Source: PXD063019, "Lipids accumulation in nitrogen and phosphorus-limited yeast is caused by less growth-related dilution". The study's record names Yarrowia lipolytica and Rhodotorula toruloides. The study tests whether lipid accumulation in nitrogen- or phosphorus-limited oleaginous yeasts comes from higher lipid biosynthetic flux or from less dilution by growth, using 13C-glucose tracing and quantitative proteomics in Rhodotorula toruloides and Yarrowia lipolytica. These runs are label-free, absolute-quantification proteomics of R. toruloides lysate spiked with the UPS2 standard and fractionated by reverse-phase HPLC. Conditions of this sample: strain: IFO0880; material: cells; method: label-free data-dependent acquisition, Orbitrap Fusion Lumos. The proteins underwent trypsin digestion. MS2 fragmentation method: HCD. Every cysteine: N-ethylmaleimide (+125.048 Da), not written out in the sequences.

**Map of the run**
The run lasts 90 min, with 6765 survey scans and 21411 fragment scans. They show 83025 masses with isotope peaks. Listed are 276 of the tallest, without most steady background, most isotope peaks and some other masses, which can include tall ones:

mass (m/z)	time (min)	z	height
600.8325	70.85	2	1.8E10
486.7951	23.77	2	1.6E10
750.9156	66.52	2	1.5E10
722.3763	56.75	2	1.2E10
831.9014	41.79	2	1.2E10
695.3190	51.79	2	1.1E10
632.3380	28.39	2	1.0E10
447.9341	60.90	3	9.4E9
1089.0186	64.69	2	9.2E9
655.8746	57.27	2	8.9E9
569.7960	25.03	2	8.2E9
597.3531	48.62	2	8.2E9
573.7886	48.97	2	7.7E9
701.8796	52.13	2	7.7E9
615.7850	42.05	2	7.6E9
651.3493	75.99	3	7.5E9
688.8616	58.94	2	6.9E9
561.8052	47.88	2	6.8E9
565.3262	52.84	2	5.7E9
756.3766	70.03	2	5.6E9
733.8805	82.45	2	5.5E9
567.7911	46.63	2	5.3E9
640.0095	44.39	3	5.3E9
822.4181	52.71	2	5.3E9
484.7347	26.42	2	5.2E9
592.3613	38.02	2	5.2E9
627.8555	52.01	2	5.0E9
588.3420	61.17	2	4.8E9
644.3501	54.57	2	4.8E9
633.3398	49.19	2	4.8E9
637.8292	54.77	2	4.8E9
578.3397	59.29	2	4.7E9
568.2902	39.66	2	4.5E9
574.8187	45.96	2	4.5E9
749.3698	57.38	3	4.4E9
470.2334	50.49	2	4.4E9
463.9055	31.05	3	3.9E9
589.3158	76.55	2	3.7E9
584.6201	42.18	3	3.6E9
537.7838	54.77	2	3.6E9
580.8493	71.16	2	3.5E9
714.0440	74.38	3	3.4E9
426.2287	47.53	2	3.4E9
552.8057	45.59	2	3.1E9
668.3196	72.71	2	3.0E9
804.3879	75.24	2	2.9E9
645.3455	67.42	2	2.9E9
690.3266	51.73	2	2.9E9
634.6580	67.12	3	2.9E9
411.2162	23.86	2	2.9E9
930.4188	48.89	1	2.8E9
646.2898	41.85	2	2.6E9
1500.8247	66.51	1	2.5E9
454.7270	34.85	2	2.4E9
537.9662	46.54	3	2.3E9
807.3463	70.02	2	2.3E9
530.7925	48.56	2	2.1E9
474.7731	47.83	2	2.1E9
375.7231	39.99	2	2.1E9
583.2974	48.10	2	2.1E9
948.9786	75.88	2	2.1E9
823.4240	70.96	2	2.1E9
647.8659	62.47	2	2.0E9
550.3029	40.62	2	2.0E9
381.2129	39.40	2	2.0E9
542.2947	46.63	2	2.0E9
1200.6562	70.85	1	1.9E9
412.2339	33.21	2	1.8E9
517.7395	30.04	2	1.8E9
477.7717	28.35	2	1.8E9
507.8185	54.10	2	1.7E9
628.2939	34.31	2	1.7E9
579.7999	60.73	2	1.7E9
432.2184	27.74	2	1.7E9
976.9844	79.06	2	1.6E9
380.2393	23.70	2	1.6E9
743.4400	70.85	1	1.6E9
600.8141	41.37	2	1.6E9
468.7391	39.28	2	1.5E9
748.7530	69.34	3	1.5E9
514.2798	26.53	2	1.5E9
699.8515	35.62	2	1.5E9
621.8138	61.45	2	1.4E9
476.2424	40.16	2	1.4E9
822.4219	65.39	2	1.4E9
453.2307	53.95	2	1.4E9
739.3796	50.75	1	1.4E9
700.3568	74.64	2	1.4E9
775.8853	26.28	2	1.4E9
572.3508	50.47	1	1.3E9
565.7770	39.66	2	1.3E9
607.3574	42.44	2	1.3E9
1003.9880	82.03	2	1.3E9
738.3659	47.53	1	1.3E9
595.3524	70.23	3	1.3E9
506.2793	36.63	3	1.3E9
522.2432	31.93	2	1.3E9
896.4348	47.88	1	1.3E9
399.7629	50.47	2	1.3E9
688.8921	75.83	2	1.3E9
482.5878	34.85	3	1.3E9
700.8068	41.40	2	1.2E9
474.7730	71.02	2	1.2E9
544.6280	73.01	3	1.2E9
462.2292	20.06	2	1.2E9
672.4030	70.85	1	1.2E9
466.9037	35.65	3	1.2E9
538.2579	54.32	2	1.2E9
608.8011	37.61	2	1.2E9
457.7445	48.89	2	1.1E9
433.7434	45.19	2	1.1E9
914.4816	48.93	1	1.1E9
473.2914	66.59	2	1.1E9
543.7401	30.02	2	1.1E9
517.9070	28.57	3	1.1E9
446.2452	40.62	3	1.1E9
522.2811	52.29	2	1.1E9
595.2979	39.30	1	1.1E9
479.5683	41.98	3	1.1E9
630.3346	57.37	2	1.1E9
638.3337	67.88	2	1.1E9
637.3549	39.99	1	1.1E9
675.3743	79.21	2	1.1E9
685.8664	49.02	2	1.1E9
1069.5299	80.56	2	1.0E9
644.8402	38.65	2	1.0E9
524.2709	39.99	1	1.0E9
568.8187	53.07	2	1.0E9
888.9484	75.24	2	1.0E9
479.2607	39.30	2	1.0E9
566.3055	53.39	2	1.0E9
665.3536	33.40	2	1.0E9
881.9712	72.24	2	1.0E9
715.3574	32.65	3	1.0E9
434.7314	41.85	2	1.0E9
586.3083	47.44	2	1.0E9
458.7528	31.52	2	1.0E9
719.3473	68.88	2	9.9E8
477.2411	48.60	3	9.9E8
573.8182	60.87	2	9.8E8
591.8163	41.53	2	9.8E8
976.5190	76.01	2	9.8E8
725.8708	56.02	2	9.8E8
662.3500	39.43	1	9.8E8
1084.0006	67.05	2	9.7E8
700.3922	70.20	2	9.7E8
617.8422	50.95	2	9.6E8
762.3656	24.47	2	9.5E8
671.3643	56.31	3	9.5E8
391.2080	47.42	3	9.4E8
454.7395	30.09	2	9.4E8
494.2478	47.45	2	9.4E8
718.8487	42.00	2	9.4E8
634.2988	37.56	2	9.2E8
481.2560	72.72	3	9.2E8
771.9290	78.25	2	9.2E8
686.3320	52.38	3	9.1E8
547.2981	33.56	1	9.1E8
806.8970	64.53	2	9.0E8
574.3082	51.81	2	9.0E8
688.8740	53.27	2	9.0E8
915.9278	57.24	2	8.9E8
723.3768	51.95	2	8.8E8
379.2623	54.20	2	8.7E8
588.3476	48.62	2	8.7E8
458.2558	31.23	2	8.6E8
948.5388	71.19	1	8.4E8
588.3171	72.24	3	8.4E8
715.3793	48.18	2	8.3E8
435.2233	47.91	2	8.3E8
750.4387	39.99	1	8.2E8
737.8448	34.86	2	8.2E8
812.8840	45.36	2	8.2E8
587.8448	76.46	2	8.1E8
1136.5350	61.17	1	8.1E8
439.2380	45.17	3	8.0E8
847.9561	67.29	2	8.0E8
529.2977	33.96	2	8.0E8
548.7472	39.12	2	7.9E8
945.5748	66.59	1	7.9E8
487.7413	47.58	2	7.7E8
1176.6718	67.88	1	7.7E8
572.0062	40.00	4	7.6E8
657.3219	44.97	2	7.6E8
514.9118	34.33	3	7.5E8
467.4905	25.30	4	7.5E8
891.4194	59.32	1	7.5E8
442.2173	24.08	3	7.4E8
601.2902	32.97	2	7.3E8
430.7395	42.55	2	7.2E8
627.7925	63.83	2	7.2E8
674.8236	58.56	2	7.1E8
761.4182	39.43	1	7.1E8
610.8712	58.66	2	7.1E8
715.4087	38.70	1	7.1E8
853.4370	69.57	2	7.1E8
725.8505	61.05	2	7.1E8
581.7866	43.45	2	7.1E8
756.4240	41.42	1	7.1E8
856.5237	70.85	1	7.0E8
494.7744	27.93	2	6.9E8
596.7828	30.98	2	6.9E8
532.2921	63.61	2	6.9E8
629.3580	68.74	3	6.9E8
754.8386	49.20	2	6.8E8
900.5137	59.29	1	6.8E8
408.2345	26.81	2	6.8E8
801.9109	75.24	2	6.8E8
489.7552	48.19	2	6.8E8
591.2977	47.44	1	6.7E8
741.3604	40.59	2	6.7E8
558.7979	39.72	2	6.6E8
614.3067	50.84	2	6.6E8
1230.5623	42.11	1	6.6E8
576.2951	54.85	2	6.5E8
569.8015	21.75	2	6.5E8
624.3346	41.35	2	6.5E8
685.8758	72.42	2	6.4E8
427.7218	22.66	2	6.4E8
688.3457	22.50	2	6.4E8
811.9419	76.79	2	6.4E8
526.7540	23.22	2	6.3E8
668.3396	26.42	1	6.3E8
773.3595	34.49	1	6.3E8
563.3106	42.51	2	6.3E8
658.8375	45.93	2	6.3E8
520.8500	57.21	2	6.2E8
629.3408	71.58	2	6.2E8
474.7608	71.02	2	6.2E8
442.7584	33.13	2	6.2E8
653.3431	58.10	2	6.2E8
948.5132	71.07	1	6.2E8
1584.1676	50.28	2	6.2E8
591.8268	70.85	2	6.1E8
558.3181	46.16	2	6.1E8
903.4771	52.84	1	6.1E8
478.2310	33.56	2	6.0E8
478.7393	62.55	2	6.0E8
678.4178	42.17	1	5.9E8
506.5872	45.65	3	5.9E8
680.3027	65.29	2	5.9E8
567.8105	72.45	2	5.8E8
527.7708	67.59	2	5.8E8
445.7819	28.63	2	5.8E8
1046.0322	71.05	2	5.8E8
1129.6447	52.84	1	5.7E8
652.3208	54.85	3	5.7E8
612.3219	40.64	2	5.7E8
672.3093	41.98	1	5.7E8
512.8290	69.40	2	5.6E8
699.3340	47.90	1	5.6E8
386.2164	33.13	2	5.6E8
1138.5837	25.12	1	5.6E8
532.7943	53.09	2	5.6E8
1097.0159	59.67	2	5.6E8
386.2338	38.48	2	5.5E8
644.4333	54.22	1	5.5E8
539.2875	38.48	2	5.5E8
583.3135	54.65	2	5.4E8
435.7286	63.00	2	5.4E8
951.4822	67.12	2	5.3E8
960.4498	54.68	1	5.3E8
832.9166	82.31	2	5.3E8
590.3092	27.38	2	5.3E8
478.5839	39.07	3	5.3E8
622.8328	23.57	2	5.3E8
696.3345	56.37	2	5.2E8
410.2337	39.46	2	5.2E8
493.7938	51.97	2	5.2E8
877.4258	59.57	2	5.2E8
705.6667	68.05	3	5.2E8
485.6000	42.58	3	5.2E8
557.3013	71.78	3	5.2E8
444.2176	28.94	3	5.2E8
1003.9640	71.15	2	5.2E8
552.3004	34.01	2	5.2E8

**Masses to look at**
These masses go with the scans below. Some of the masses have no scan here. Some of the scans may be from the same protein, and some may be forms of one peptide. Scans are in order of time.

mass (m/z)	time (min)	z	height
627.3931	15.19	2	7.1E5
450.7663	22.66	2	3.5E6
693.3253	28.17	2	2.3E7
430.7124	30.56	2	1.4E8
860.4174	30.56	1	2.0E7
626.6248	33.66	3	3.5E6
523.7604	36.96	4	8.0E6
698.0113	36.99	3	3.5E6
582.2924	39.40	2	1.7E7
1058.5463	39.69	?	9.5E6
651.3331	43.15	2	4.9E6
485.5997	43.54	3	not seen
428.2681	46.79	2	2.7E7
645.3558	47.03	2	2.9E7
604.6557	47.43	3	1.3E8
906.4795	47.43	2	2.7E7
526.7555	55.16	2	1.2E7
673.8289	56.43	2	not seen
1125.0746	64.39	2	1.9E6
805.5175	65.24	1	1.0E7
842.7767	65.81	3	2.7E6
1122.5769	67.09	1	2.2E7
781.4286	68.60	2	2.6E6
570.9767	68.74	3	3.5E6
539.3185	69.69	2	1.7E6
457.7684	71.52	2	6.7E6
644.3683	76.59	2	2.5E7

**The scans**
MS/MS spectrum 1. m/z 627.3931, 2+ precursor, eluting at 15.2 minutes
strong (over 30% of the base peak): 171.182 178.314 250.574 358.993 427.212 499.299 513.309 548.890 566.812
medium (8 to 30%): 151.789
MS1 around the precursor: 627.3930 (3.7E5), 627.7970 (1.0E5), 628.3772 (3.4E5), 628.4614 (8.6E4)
Plausible peptides:
* SLGVRTPRVLR - 40%
* something unlisted - 60%
Fragment matches:
m/z 513.309: b5

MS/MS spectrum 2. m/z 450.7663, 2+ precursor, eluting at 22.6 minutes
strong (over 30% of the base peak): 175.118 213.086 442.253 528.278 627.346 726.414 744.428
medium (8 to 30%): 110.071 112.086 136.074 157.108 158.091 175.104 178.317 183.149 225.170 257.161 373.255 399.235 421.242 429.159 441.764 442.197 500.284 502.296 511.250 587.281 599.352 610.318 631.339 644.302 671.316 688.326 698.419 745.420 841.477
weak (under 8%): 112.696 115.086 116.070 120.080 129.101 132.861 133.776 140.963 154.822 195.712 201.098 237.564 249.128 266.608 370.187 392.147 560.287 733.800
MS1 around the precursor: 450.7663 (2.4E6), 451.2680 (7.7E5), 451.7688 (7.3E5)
Plausible peptides:
* RLEEVVR - 95%
Fragment matches:
m/z 175.118: y1 +R
m/z 373.255: y3 +VV
m/z 502.296: y4 +E
m/z 631.339: y5 +E
m/z 744.428: y6 +L
m/z 399.235: b3 +RLE
m/z 528.278: b4 +E
m/z 627.346: b5 +V
m/z 726.414: b6 +V
m/z 157.108: y1-H2O
m/z 158.091: y1-NH3
m/z 257.161: y2-NH3
m/z 511.250: b4-NH3
m/z 610.318: b5-NH3
m/z 500.284: a4
m/z 599.352: a5
m/z 698.419: a6
m/z 441.764: precursor-H2O²⁺
m/z 442.253: precursor-NH3²⁺
m/z 112.086: Imm-R-NH3

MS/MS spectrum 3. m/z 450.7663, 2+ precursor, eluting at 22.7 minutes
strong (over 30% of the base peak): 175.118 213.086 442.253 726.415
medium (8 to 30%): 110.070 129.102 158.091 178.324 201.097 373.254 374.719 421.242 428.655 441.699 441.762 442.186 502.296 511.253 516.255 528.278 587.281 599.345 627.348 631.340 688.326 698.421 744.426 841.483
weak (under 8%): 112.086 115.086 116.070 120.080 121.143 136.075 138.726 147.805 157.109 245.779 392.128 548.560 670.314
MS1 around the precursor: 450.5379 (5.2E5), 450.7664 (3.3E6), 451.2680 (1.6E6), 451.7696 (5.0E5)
Same precursor as scan 2 and at about the same time. Shared peaks include scan 2's b4, b5, b6, y1, y3, y4, y5 and y6.
Plausible peptides:
* RLEEVVR - 95%
Fragment matches:
m/z 175.118: y1 +R
m/z 373.254: y3 +VV
m/z 502.296: y4 +E
m/z 631.340: y5 +E
m/z 744.426: y6 +L
m/z 528.278: b4
m/z 627.348: b5 +V
m/z 726.415: b6 +V
m/z 157.109: y1-H2O
m/z 158.091: y1-NH3
m/z 511.253: b4-NH3
m/z 698.421: a6
m/z 441.762: precursor-H2O²⁺
m/z 442.253: precursor-NH3²⁺
m/z 112.086: Imm-R-NH3

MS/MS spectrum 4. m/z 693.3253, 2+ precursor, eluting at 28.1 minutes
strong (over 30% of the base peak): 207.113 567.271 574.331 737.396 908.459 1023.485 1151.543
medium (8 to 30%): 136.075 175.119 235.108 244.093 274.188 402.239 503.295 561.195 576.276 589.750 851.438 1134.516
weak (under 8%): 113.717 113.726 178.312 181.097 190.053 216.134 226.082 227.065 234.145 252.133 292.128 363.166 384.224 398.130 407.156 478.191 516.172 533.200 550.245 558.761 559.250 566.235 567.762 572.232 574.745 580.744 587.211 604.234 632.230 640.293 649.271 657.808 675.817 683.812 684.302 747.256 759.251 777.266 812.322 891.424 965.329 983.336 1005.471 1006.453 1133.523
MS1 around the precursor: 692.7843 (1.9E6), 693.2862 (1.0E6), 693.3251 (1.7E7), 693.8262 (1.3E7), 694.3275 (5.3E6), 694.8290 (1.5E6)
Plausible peptides:
* AYQDGNYATQVR - 99%
Fragment matches:
m/z 175.119: y1 +R
m/z 274.188: y2 +V
m/z 503.295: y4 +TQ
m/z 574.331: y5 +A
m/z 737.396: y6 +Y
m/z 851.438: y7 +N
m/z 908.459: y8 +G
m/z 1023.485: y9 +D
m/z 1151.543: y10 +Q
m/z 576.276: y10²⁺
m/z 657.808: y11²⁺ +Y
m/z 235.108: b2 +AY
m/z 363.166: b3 +Q
m/z 478.191: b4 +D
m/z 812.322: b7 +GNY
m/z 1005.471: y9-H2O
m/z 1006.453: y9-NH3
m/z 1134.516: y10-NH3
m/z 567.271: y10-H2O²⁺
m/z 567.762: y10-NH3²⁺
m/z 632.230: b6-NH3
m/z 207.113: a2
m/z 244.093: internal QD
m/z 292.128: internal YQ
m/z 407.156: internal YQD
m/z 136.075: Imm-Y

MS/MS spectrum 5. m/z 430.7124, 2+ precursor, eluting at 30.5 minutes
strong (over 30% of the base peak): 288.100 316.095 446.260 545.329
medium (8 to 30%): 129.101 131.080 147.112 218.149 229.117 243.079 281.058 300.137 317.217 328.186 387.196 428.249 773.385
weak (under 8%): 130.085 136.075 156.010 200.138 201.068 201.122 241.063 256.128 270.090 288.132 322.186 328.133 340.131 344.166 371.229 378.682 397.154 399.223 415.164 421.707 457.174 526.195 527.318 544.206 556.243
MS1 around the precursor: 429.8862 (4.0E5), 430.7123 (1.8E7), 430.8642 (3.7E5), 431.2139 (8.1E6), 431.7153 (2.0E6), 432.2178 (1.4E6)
Plausible peptides:
* SCVEVAK - 99%
Fragment matches:
m/z 147.112: y1 +K
m/z 218.149: y2 +A
m/z 317.217: y3 +V
m/z 446.260: y4 +E
m/z 545.329: y5 +V
m/z 773.385: y6 +C
m/z 387.196: y6²⁺
m/z 316.095: b2 +SC
m/z 415.164: b3 +V
m/z 544.206: b4 +E
m/z 129.101: y1-H2O
m/z 130.085: y1-NH3
m/z 200.138: y2-H2O
m/z 201.122: y2-NH3
m/z 428.249: y4-H2O
m/z 527.318: y5-H2O
m/z 378.682: y6-NH3²⁺
m/z 397.154: b3-H2O
m/z 526.195: b4-H2O
m/z 288.100: a2
m/z 421.707: precursor-H2O²⁺
m/z 229.117: internal VE
m/z 300.137: internal CV-CO
m/z 328.133: internal CV
m/z 328.186: internal VEV
m/z 399.223: internal VEVA
m/z 457.174: internal CVE
m/z 556.243: internal CVEV

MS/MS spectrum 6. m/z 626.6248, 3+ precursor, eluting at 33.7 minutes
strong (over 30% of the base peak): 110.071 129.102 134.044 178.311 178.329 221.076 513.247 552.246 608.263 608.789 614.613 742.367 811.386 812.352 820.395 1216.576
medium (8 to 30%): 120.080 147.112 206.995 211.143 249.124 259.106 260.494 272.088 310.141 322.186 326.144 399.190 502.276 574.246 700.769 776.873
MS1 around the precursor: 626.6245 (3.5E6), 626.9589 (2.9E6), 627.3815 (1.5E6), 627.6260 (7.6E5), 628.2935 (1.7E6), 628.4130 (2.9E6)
Plausible peptides:
* TSHATGEQPGHIPLGSSSD - 90%
Fragment matches:
m/z 134.044: y1 +D
m/z 221.076: y2 +S
m/z 776.873: y16²⁺
m/z 326.144: b3 +TSH
m/z 812.352: b8
m/z 552.246: b11²⁺ +PGH
m/z 1216.576: b12 +I
m/z 608.789: b12²⁺
m/z 742.367: b15²⁺ +PLG
m/z 820.395: b17-H2O²⁺
m/z 211.143: internal IP
m/z 502.276: internal PGHIP
m/z 110.071: Imm-H

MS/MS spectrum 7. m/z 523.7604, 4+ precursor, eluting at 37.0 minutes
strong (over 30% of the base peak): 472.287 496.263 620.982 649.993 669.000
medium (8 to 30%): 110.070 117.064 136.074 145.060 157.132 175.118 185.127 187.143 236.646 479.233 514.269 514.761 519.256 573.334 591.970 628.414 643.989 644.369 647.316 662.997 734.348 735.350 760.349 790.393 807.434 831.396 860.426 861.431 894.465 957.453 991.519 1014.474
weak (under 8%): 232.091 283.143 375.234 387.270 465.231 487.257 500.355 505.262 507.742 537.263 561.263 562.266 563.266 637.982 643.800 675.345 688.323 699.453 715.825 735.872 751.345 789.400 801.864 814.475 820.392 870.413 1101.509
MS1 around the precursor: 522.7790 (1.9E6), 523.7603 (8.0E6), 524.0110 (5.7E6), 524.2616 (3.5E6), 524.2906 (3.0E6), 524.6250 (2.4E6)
Plausible peptides:
* SGSSFRPSASHPSYATPSLR - 98%
Fragment matches:
m/z 175.118: y1 +R
m/z 375.234: y3 +SL
m/z 472.287: y4 +P
m/z 236.646: y4²⁺
m/z 573.334: y5 +T
m/z 644.369: y6 +A
m/z 807.434: y7 +Y
m/z 894.465: y8 +S
m/z 991.519: y9 +P
m/z 496.263: y9²⁺
m/z 735.872: y14²⁺
m/z 591.970: y16³⁺ +FR
m/z 620.982: y17³⁺ +S
m/z 649.993: y18³⁺ +S
m/z 669.000: y19³⁺ +G
m/z 145.060: b2 +SG
m/z 232.091: b3 +S
m/z 1101.509: b11
m/z 760.349: b15²⁺
m/z 487.257: y9-H2O²⁺
m/z 715.825: b14-H2O²⁺
m/z 751.345: b15-H2O²⁺
m/z 801.864: b16-H2O²⁺
m/z 117.064: a2
m/z 519.256: precursor-H2O⁴⁺
m/z 110.070: Imm-H
m/z 136.074: Imm-Y

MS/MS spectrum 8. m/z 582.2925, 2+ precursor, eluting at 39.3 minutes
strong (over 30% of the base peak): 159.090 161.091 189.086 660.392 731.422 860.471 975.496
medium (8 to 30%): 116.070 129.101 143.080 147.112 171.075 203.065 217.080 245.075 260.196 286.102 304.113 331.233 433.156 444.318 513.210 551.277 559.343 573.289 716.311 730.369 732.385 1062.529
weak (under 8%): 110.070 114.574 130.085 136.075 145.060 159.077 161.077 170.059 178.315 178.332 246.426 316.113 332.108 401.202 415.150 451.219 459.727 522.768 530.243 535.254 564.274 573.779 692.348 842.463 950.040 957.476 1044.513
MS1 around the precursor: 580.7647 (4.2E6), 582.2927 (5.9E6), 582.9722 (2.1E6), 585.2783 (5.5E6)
Plausible peptides:
* TSDEATDLALK - 99%
Fragment matches:
m/z 147.112: y1 +K
m/z 260.196: y2 +L
m/z 331.233: y3 +A
m/z 444.318: y4 +L
m/z 559.343: y5 +D
m/z 660.392: y6 +T
m/z 731.422: y7 +A
m/z 860.471: y8 +E
m/z 975.496: y9 +D
m/z 1062.529: y10 +S
m/z 189.086: b2 +TS
m/z 304.113: b3 +D
m/z 433.156: b4 +E
m/z 129.101: y1-H2O
m/z 130.085: y1-NH3
m/z 842.463: y8-H2O
m/z 957.476: y9-H2O
m/z 1044.513: y10-H2O
m/z 522.768: y10-H2O²⁺
m/z 171.075: b2-H2O
m/z 286.102: b3-H2O
m/z 415.150: b4-H2O
m/z 161.091: a2
m/z 573.289: precursor-H2O²⁺
m/z 573.779: precursor-NH3²⁺
m/z 203.065: internal SD
m/z 217.080: internal TD
m/z 245.075: internal DE
m/z 316.113: internal DEA
m/z 332.108: internal SDE
m/z 401.202: internal ATDL

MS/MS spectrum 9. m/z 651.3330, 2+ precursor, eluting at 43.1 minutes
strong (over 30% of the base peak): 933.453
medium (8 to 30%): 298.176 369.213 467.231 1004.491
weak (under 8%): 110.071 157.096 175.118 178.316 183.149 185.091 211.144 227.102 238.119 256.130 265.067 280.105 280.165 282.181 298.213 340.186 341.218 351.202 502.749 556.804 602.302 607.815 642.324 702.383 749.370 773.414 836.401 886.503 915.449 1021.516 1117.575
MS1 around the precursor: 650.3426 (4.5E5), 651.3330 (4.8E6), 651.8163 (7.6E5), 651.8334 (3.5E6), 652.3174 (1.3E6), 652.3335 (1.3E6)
Plausible peptides:
* SPLAPSFGAQNGR - 99%
Fragment matches:
m/z 175.118: y1 +R
m/z 602.302: y6
m/z 749.370: y7 +F
m/z 836.401: y8 +S
m/z 933.453: y9 +P
m/z 467.231: y9²⁺
m/z 1004.491: y10 +A
m/z 502.749: y10²⁺
m/z 1117.575: y11 +L
m/z 607.815: y12²⁺ +P
m/z 185.091: b2 +SP
m/z 298.176: b3 +L
m/z 369.213: b4 +A
m/z 915.449: y9-H2O
m/z 280.165: b3-H2O
m/z 351.202: b4-H2O
m/z 157.096: a2
m/z 341.218: a4
m/z 642.324: precursor-H2O²⁺
m/z 183.149: internal PL-CO
m/z 211.144: internal PL
m/z 238.119: internal APS-H2O
m/z 256.130: internal APS
m/z 282.181: internal PLA

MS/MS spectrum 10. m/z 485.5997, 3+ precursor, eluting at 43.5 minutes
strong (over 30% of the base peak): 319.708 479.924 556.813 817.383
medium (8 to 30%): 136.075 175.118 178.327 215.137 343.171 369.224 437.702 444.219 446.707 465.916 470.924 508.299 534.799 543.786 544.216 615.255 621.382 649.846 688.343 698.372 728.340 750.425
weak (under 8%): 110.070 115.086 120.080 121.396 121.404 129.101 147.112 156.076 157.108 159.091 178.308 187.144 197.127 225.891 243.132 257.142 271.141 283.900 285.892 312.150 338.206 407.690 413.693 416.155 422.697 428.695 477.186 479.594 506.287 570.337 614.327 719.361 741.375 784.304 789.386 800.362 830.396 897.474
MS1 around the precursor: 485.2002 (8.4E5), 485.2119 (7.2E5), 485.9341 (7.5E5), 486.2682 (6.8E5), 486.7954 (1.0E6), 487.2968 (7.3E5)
Plausible peptides:
* RADTPFEIRPPR - 99%
Fragment matches:
m/z 175.118: y1 +R
m/z 369.224: y3 +PP
m/z 319.708: y5²⁺ +IR
m/z 506.287: y8²⁺ +PFE
m/z 556.813: y9²⁺ +T
m/z 614.327: y10²⁺ +D
m/z 649.846: y11²⁺ +A
m/z 343.171: b3 +RAD
m/z 444.219: b4 +T
m/z 271.141: b5²⁺ +P
m/z 688.343: b6 +F
m/z 817.383: b7 +E
m/z 543.786: b9²⁺ +IR
m/z 157.108: y1-H2O
m/z 508.299: y4-NH3
m/z 621.382: y5-NH3
m/z 750.425: y6-NH3
m/z 800.362: b7-NH3
m/z 789.386: a7
m/z 479.594: precursor-H2O³⁺
m/z 479.924: precursor-NH3³⁺
m/z 215.137: internal EI-CO
m/z 243.132: internal EI
m/z 120.080: Imm-F

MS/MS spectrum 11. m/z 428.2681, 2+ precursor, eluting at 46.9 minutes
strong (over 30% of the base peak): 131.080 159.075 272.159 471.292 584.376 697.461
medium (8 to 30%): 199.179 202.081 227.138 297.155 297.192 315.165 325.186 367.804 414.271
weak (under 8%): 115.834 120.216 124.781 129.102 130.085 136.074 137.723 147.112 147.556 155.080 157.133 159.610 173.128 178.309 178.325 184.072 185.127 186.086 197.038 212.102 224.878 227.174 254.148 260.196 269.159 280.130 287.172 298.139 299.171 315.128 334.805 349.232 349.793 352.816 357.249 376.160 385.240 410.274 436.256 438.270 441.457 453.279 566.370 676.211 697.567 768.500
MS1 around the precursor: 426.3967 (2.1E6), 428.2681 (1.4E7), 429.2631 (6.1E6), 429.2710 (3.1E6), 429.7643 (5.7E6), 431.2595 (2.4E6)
Plausible peptides:
* SALLGPGLK - 99%
Fragment matches:
m/z 147.112: y1 +K
m/z 260.196: y2 +L
m/z 414.271: y4 +PG
m/z 471.292: y5 +G
m/z 584.376: y6 +L
m/z 697.461: y7 +L
m/z 349.232: y7²⁺
m/z 768.500: y8 +A
m/z 159.075: b2 +SA
m/z 272.159: b3 +L
m/z 385.240: b4 +L
m/z 129.102: y1-H2O
m/z 130.085: y1-NH3
m/z 254.148: b3-H2O
m/z 131.080: a2
m/z 357.249: a4
m/z 155.080: internal GP
m/z 157.133: internal AL-CO
m/z 185.127: internal AL
m/z 199.179: internal LL-CO
m/z 212.102: internal GPG
m/z 227.174: internal LL
m/z 325.186: internal LGPG

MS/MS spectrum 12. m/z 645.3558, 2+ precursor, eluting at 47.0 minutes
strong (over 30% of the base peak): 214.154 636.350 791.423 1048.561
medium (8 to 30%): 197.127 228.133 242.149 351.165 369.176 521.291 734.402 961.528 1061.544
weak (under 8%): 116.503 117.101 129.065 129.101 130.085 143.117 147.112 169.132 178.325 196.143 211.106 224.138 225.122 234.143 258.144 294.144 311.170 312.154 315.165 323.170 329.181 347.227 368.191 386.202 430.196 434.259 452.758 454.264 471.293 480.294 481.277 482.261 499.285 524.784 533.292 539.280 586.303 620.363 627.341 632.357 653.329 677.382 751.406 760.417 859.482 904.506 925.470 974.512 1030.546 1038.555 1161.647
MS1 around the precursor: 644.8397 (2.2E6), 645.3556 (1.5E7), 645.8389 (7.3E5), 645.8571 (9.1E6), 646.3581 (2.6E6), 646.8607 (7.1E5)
Plausible peptides:
* QISGLGGGVSSLSK - 99%
Fragment matches:
m/z 147.112: y1 +K
m/z 234.143: y2 +S
m/z 347.227: y3 +L
m/z 434.259: y4 +S
m/z 521.291: y5 +S
m/z 620.363: y6 +V
m/z 677.382: y7 +G
m/z 734.402: y8 +G
m/z 791.423: y9 +G
m/z 904.506: y10 +L
m/z 452.758: y10²⁺
m/z 961.528: y11 +G
m/z 1048.561: y12 +S
m/z 524.784: y12²⁺
m/z 1161.647: y13 +I
m/z 242.149: b2 +QI
m/z 329.181: b3 +S
m/z 386.202: b4 +G
m/z 499.285: b5 +L
m/z 129.101: y1-H2O
m/z 130.085: y1-NH3
m/z 1030.546: y12-H2O
m/z 224.138: b2-H2O
m/z 225.122: b2-NH3
m/z 311.170: b3-H2O
m/z 312.154: b3-NH3
m/z 368.191: b4-H2O
m/z 369.176: b4-NH3
m/z 482.261: b5-NH3
m/z 539.280: b6-NH3
m/z 653.329: b8-NH3
m/z 751.406: b9-H2O
m/z 925.470: b11-H2O
m/z 1038.555: b12-H2O
m/z 214.154: a2
m/z 471.293: a5
m/z 636.350: precursor-H2O²⁺
m/z 228.133: internal GLG
m/z 258.144: internal ISG
m/z 315.165: internal SGLG

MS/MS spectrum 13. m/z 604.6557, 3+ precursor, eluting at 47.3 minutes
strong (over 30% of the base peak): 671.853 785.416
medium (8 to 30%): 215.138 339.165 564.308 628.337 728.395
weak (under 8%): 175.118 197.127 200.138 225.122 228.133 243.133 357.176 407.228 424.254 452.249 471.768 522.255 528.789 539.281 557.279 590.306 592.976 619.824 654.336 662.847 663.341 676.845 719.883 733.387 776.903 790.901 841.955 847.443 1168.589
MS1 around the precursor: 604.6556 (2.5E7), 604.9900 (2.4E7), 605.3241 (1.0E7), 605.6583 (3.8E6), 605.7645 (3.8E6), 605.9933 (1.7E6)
Plausible peptides:
* ELNISQANRPVNMVAR - 99%
Fragment matches:
m/z 175.118: y1 +R
m/z 590.306: y5
m/z 471.768: y8²⁺ +RPV
m/z 528.789: y9²⁺ +N
m/z 564.308: y10²⁺ +A
m/z 628.337: y11²⁺ +Q
m/z 671.853: y12²⁺ +S
m/z 728.395: y13²⁺ +I
m/z 785.416: y14²⁺ +N
m/z 841.955: y15²⁺ +L
m/z 243.133: b2 +EL
m/z 357.176: b3 +N
m/z 619.824: y11-NH3²⁺
m/z 662.847: y12-H2O²⁺
m/z 663.341: y12-NH3²⁺
m/z 719.883: y13-NH3²⁺
m/z 776.903: y14-NH3²⁺
m/z 225.122: b2-H2O
m/z 339.165: b3-H2O
m/z 452.249: b4-H2O
m/z 539.281: b5-H2O
m/z 215.138: a2
m/z 197.127: internal PV
m/z 200.138: internal LN-CO
m/z 228.133: internal LN

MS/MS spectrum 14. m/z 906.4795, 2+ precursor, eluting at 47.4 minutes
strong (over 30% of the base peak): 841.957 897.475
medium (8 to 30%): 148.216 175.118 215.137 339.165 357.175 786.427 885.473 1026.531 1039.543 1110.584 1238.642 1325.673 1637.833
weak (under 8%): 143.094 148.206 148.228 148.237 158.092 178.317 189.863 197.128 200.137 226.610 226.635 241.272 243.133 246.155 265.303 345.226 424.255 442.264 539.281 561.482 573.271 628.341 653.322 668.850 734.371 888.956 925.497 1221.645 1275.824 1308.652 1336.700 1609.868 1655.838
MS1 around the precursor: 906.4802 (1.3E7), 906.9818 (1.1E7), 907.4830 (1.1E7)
The same neutral mass as scan 13, at another charge and at about the same time. Recurring here: that scan's b2, b3, y1, y11²⁺ and y15²⁺.
Plausible peptides:
* ELNISQANRPVNMVAR - 99%
Fragment matches:
m/z 175.118: y1 +R
m/z 246.155: y2 +A
m/z 345.226: y3 +V
m/z 786.427: y7
m/z 628.341: y11²⁺
m/z 841.957: y15²⁺
m/z 243.133: b2 +EL
m/z 357.175: b3 +N
m/z 1026.531: b9
m/z 1336.700: b12 +PVN
m/z 668.850: b12²⁺
m/z 734.371: b13²⁺ +M
m/z 1637.833: b15 +VA
m/z 158.092: y1-NH3
m/z 925.497: y8-NH3
m/z 1039.543: y9-NH3
m/z 1110.584: y10-NH3
m/z 1238.642: y11-NH3
m/z 1325.673: y12-NH3
m/z 339.165: b3-H2O
m/z 539.281: b5-H2O
m/z 215.137: a2
m/z 897.475: precursor-H2O²⁺
m/z 197.128: internal PV

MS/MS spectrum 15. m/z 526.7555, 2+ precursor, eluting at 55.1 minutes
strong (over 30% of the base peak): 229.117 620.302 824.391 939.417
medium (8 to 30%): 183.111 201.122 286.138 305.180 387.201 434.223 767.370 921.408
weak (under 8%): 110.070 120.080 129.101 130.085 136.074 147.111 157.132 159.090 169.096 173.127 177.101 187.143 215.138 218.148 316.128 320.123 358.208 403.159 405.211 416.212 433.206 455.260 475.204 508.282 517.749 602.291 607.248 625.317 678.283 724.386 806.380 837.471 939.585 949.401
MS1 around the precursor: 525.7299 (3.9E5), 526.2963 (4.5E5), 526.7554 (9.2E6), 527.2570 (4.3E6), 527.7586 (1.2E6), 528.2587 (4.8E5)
Plausible peptides:
* LDGFWESAK - 99%
Fragment matches:
m/z 147.111: y1 +K
m/z 218.148: y2 +A
m/z 305.180: y3 +S
m/z 434.223: y4 +E
m/z 620.302: y5 +W
m/z 767.370: y6 +F
m/z 824.391: y7 +G
m/z 939.417: y8 +D
m/z 229.117: b2 +LD
m/z 286.138: b3 +G
m/z 433.206: b4 +F
m/z 129.101: y1-H2O
m/z 130.085: y1-NH3
m/z 416.212: y4-H2O
m/z 602.291: y5-H2O
m/z 806.380: y7-H2O
m/z 921.408: y8-H2O
m/z 201.122: a2
m/z 405.211: a4
m/z 517.749: precursor-H2O²⁺
m/z 316.128: internal WE
m/z 320.123: internal DGF
m/z 403.159: internal WES
m/z 120.080: Imm-F
m/z 159.090: Imm-W

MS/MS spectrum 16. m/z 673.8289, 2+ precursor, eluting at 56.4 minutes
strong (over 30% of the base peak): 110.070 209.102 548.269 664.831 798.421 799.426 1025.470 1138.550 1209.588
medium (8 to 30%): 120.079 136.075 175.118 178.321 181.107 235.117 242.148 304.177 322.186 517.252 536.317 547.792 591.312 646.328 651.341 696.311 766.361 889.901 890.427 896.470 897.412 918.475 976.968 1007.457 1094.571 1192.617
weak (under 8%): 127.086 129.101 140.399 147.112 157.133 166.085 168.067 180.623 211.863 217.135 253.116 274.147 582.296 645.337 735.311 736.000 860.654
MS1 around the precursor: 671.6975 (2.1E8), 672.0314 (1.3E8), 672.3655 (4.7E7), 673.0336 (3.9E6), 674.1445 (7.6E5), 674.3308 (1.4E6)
Plausible peptides:
* HALQMDDLTFR - 99%
Fragment matches:
m/z 175.118: y1 +R
m/z 536.317: y4 +LTF
m/z 651.341: y5 +D
m/z 766.361: y6 +D
m/z 897.412: y7 +M
m/z 1138.550: y9 +LQ
m/z 1209.588: y10 +A
m/z 209.102: b2 +HA
m/z 322.186: b3 +L
m/z 696.311: b6 +QMD
m/z 1025.470: b9 +DLT
m/z 304.177: b3-H2O
m/z 1007.457: b9-H2O
m/z 181.107: a2
m/z 664.831: precursor-H2O²⁺
m/z 242.148: internal LQ
m/z 110.070: Imm-H
m/z 120.079: Imm-F

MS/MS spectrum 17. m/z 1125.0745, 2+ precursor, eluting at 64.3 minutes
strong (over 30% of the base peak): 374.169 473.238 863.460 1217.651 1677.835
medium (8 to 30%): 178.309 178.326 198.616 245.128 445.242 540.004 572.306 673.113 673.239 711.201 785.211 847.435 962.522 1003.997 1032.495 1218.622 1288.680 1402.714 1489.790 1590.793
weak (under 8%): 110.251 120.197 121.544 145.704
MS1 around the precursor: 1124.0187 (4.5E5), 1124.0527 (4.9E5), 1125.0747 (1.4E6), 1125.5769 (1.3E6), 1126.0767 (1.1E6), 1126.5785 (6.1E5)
Plausible peptides:
* PFEVVSTSNAPSAVGPYSQAIK - 99%
Fragment matches:
m/z 863.460: y8
m/z 962.522: y9 +V
m/z 1217.651: y12 +PSA
m/z 1288.680: y13 +A
m/z 1402.714: y14 +N
m/z 1590.793: y16 +TS
m/z 1677.835: y17 +S
m/z 245.128: b2 +PF
m/z 374.169: b3 +E
m/z 473.238: b4 +V
m/z 572.306: b5 +V
m/z 1032.495: b10
m/z 445.242: a4

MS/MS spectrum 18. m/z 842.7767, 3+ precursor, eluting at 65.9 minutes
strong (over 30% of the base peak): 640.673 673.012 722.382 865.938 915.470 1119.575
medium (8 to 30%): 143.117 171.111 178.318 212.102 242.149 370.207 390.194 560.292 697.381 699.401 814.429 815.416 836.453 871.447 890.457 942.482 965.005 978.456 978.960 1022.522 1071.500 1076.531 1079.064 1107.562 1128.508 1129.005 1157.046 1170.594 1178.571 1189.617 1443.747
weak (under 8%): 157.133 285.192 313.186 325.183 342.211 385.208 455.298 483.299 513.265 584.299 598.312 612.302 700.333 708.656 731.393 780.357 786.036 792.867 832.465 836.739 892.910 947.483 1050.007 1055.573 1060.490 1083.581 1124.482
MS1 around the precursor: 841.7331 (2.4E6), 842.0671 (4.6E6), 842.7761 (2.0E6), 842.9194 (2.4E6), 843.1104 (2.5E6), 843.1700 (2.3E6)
Plausible peptides:
* LAGAGLDVVTGEPNIPADHPLVNEK - 99%
Fragment matches:
m/z 390.194: y3 +NEK
m/z 699.401: y6 +PLV
m/z 836.453: y7 +H
m/z 1022.522: y9 +AD
m/z 1119.575: y10 +P
m/z 560.292: y10²⁺
m/z 1443.747: y13 +PNI
m/z 722.382: y13²⁺
m/z 815.416: y15²⁺ +GE
m/z 865.938: y16²⁺ +T
m/z 915.470: y17²⁺ +V
m/z 965.005: y18²⁺ +V
m/z 1079.064: y20²⁺ +LD
m/z 1107.562: y21²⁺ +G
m/z 242.149: b3 +LAG
m/z 313.186: b4 +A
m/z 370.207: b5 +G
m/z 483.299: b6 +L
m/z 598.312: b7 +D
m/z 697.381: b8 +V
m/z 1083.581: b12
m/z 157.133: a2
m/z 285.192: a4
m/z 342.211: a5
m/z 455.298: a6
m/z 1055.573: a12
m/z 143.117: internal GL-CO
m/z 171.111: internal GL
m/z 212.102: internal PN
m/z 325.183: internal PNI
m/z 385.208: internal GLDV

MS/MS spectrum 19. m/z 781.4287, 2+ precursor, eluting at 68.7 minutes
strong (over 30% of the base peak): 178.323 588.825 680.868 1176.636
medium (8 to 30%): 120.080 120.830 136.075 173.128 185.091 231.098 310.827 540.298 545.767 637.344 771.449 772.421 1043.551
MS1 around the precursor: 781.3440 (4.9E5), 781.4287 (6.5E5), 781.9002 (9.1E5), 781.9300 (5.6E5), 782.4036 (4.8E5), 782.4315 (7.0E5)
Plausible peptides: none found

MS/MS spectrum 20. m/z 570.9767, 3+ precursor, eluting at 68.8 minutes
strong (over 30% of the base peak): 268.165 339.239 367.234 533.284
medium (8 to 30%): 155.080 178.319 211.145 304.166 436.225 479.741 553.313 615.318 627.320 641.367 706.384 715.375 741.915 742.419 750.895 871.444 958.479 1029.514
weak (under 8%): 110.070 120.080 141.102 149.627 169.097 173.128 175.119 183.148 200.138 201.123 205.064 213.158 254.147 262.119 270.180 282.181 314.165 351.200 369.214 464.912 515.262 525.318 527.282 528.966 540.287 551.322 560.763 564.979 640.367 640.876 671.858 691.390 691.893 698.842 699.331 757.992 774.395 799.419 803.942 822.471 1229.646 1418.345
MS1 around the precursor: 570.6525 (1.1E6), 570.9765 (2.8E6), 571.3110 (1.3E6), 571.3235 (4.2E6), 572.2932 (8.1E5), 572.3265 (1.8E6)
Plausible peptides:
* LPASLSLASPFSHVER - 99%
Fragment matches:
m/z 175.119: y1 +R
m/z 304.166: y2 +E
m/z 540.287: y4 +HV
m/z 627.320: y5 +S
m/z 314.165: y5²⁺
m/z 774.395: y6 +F
m/z 871.444: y7 +P
m/z 436.225: y7²⁺
m/z 958.479: y8 +S
m/z 479.741: y8²⁺
m/z 1029.514: y9 +A
m/z 515.262: y9²⁺
m/z 1229.646: y11 +SL
m/z 615.318: y11²⁺
m/z 671.858: y12²⁺ +L
m/z 715.375: y13²⁺ +S
m/z 750.895: y14²⁺ +A
m/z 799.419: y15²⁺ +P
m/z 533.284: y15³⁺
m/z 211.145: b2 +LP
m/z 282.181: b3 +A
m/z 369.214: b4 +S
m/z 706.384: y13-H2O²⁺
m/z 351.200: b4-H2O
m/z 551.322: b6-H2O
m/z 822.471: b9-H2O
m/z 183.148: a2
m/z 564.979: precursor-H2O³⁺
m/z 110.070: Imm-H
m/z 120.080: Imm-F

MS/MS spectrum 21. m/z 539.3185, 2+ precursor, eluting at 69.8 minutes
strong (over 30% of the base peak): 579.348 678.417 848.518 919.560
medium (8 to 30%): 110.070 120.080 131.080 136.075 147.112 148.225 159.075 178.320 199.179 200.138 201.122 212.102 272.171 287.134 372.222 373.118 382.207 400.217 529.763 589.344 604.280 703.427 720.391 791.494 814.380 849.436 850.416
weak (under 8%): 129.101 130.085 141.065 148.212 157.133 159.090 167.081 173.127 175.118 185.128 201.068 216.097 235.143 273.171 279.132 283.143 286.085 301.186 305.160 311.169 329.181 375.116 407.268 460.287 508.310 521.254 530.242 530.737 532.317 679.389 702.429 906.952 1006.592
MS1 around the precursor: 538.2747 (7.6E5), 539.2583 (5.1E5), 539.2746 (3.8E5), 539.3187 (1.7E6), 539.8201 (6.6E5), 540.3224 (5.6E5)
Plausible peptides:
* ASAGIVATFLK - 99%
Fragment matches:
m/z 147.112: y1 +K
m/z 407.268: y3 +FL
m/z 508.310: y4 +T
m/z 579.348: y5 +A
m/z 678.417: y6 +V
m/z 791.494: y7 +I
m/z 848.518: y8 +G
m/z 919.560: y9 +A
m/z 460.287: y9²⁺
m/z 1006.592: y10 +S
m/z 159.075: b2 +AS
m/z 287.134: b4 +AG
m/z 400.217: b5 +I
m/z 129.101: y1-H2O
m/z 130.085: y1-NH3
m/z 141.065: b2-H2O
m/z 212.102: b3-H2O
m/z 382.207: b5-H2O
m/z 131.080: a2
m/z 372.222: a5
m/z 216.097: internal SAG
m/z 329.181: internal SAGI
m/z 120.080: Imm-F

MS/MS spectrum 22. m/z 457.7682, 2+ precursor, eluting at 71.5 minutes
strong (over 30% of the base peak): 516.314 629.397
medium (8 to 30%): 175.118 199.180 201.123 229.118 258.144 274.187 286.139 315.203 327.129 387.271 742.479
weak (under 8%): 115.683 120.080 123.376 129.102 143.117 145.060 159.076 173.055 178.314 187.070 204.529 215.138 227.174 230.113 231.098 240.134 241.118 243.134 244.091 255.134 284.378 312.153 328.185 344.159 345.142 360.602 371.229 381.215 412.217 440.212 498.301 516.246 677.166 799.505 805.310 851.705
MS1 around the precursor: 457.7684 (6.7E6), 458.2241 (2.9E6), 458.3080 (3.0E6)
Plausible peptides:
* DGLIELVR - 99%
Fragment matches:
m/z 175.118: y1 +R
m/z 274.187: y2 +V
m/z 387.271: y3 +L
m/z 516.314: y4 +E
m/z 629.397: y5 +I
m/z 315.203: y5²⁺
m/z 742.479: y6 +L
m/z 799.505: y7 +G
m/z 173.055: b2 +DG
m/z 286.139: b3 +L
m/z 498.301: y4-H2O
m/z 381.215: b4-H2O
m/z 145.060: a2
m/z 258.144: a3
m/z 199.180: internal LI-CO
m/z 215.138: internal IE-CO
m/z 227.174: internal LI
m/z 243.134: internal IE

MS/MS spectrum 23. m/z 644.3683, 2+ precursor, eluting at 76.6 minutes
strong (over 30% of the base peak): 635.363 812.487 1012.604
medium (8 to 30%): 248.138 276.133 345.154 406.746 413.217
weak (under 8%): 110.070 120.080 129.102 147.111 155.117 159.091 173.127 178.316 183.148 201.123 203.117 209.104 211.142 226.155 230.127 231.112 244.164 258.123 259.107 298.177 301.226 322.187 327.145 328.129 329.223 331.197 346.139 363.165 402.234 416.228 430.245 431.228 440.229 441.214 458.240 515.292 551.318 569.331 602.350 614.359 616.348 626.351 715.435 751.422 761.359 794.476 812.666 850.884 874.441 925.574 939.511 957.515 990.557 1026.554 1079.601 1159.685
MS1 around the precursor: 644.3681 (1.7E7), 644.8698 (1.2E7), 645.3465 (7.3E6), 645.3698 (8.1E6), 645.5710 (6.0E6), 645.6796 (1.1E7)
Plausible peptides:
* QFSLPLSLASPK - 50%
* QFSIPLSLASPK - 50%
Fragment matches for the first candidate:
m/z 147.111: y1 +K
m/z 244.164: y2 +P
m/z 331.197: y3 +S
m/z 402.234: y4 +A
m/z 602.350: y6 +SL
m/z 715.435: y7 +L
m/z 812.487: y8 +P
m/z 406.746: y8²⁺
m/z 925.574: y9 +L
m/z 1012.604: y10 +S
m/z 276.133: b2 +QF
m/z 363.165: b3 +S
m/z 129.102: y1-H2O
m/z 226.155: y2-H2O
m/z 794.476: y8-H2O
m/z 258.123: b2-H2O
m/z 259.107: b2-NH3
m/z 345.154: b3-H2O
m/z 346.139: b3-NH3
m/z 458.240: b4-H2O
m/z 1026.554: b10-H2O
m/z 248.138: a2
m/z 635.363: precursor-H2O²⁺
m/z 173.127: internal SL-CO
m/z 183.148: internal LP-CO
m/z 201.123: internal SL
m/z 211.142: internal LP
m/z 298.177: internal SLP
m/z 569.331: internal PLSLAS
m/z 120.080: Imm-F

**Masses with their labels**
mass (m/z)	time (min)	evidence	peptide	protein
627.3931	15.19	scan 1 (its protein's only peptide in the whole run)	SLGVRTPRVLR (only a guess)	RHTO0S02e15060g1_1 (A0A061ARZ3), if the peptide is right (rests on one peptide)
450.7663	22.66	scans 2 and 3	RLEEVVR	Rapamycin-insensitive companion of mTOR, middle domain-domain containing protein (A0A2T0A184)
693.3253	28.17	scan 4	AYQDGNYATQVR	FGENESH: predicted gene_7.251 protein (A0A0K3CHP1)
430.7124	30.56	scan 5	SCVEVAK	RHTO0S09e04808g1_1 (A0A061B9C0)
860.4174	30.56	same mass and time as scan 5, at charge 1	SCVEVAK	RHTO0S09e04808g1_1 (A0A061B9C0)
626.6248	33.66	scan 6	TSHATGEQPGHIPLGSSSD	28 kDa ribonucleo protein (A0A0K3CE30)
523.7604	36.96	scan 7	SGSSFRPSASHPSYATPSLR	Uncharacterized protein (A0A0K3CLJ1)
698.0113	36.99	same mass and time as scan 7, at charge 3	SGSSFRPSASHPSYATPSLR	Uncharacterized protein (A0A0K3CLJ1)
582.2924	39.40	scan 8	TSDEATDLALK	FGENESH: predicted gene_7.251 protein (A0A0K3CHP1)
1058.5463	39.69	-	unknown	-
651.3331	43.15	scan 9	SPLAPSFGAQNGR	Uncharacterized protein (A0A0K3CLJ1)
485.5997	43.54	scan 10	RADTPFEIRPPR	28 kDa ribonucleo protein (A0A0K3CE30)
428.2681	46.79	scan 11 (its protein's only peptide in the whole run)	SALLGPGLK	a variant or close relative of Multifunctional beta-oxidation protein (A0A511KQV6) (rests on one peptide)
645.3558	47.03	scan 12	QISGLGGGVSSLSK	PrpF protein (A0A0K3CQF9)
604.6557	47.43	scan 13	ELNISQANRPVNMVAR	28 kDa ribonucleo protein (A0A0K3CE30)
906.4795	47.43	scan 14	ELNISQANRPVNMVAR	28 kDa ribonucleo protein (A0A0K3CE30)
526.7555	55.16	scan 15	LDGFWESAK	FGENESH: predicted gene_7.251 protein (A0A0K3CHP1)
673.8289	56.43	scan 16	HALQMDDLTFR	Rapamycin-insensitive companion of mTOR, middle domain-domain containing protein (A0A2T0A184)
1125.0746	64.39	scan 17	PFEVVSTSNAPSAVGPYSQAIK	RHTO0S09e04808g1_1 (A0A061B9C0)
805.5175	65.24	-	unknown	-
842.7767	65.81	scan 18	LAGAGLDVVTGEPNIPADHPLVNEK	Glyoxylate reductase (A0A2S9ZYM4)
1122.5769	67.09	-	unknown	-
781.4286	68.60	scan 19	unknown	-
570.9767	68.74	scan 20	LPASLSLASPFSHVER	Rapamycin-insensitive companion of mTOR, middle domain-domain containing protein (A0A2T0A184)
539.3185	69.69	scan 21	ASAGIVATFLK	Rapamycin-insensitive companion of mTOR, middle domain-domain containing protein (A0A2T0A184)
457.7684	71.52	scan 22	DGLIELVR	Glyoxylate reductase (A0A2S9ZYM4)
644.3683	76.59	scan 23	QFSLPLSLASPK (I or L uncertain)	PrpF protein (A0A0K3CQF9)

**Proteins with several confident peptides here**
- Scans 2, 3, 16, 20 and 21: 4 peptides of Rapamycin-insensitive companion of mTOR, middle domain-domain containing protein (AAT19DRAFT_9893, A0A2T0A184). These scans cover residues 408-418, 651-661, 696-702 and 1165-1180 of its 1360 residues.
- Scans 4, 8 and 15: 3 peptides of FGENESH: predicted gene_7.251 protein (FGENESH: predicted gene_7.251, A0A0K3CHP1). These scans cover residues 52-60, 526-537 and 741-751 of its 935 residues.
- Scans 5 and 17: 2 peptides of RHTO0S09e04808g1_1 (RHTO0S_09e04808g, A0A061B9C0). These scans cover residues 2-23 and 105-111 of its 128 residues.
- Scans 6, 10, 13 and 14: 3 peptides of 28 kDa ribonucleo protein (FGENESH: predicted gene_5.186, A0A0K3CE30). These scans cover residues 36-54, 145-160 and 170-181 of its 316 residues.
- Scans 7 and 9: 2 peptides of Uncharacterized protein (FGENESH: predicted gene_11.155, A0A0K3CLJ1). These scans cover residues 112-124 and 261-280 of its 927 residues.
- Scans 12 and 23: 2 peptides of PrpF protein (FGENESH: predicted gene_16.120, A0A0K3CQF9). These scans cover residues 51-64 and 302-313 of its 445 residues.
- Scans 18 and 22: 2 peptides of Glyoxylate reductase (AAT19DRAFT_11036, A0A2S9ZYM4). These scans cover residues 29-36 and 286-310 of its 354 residues.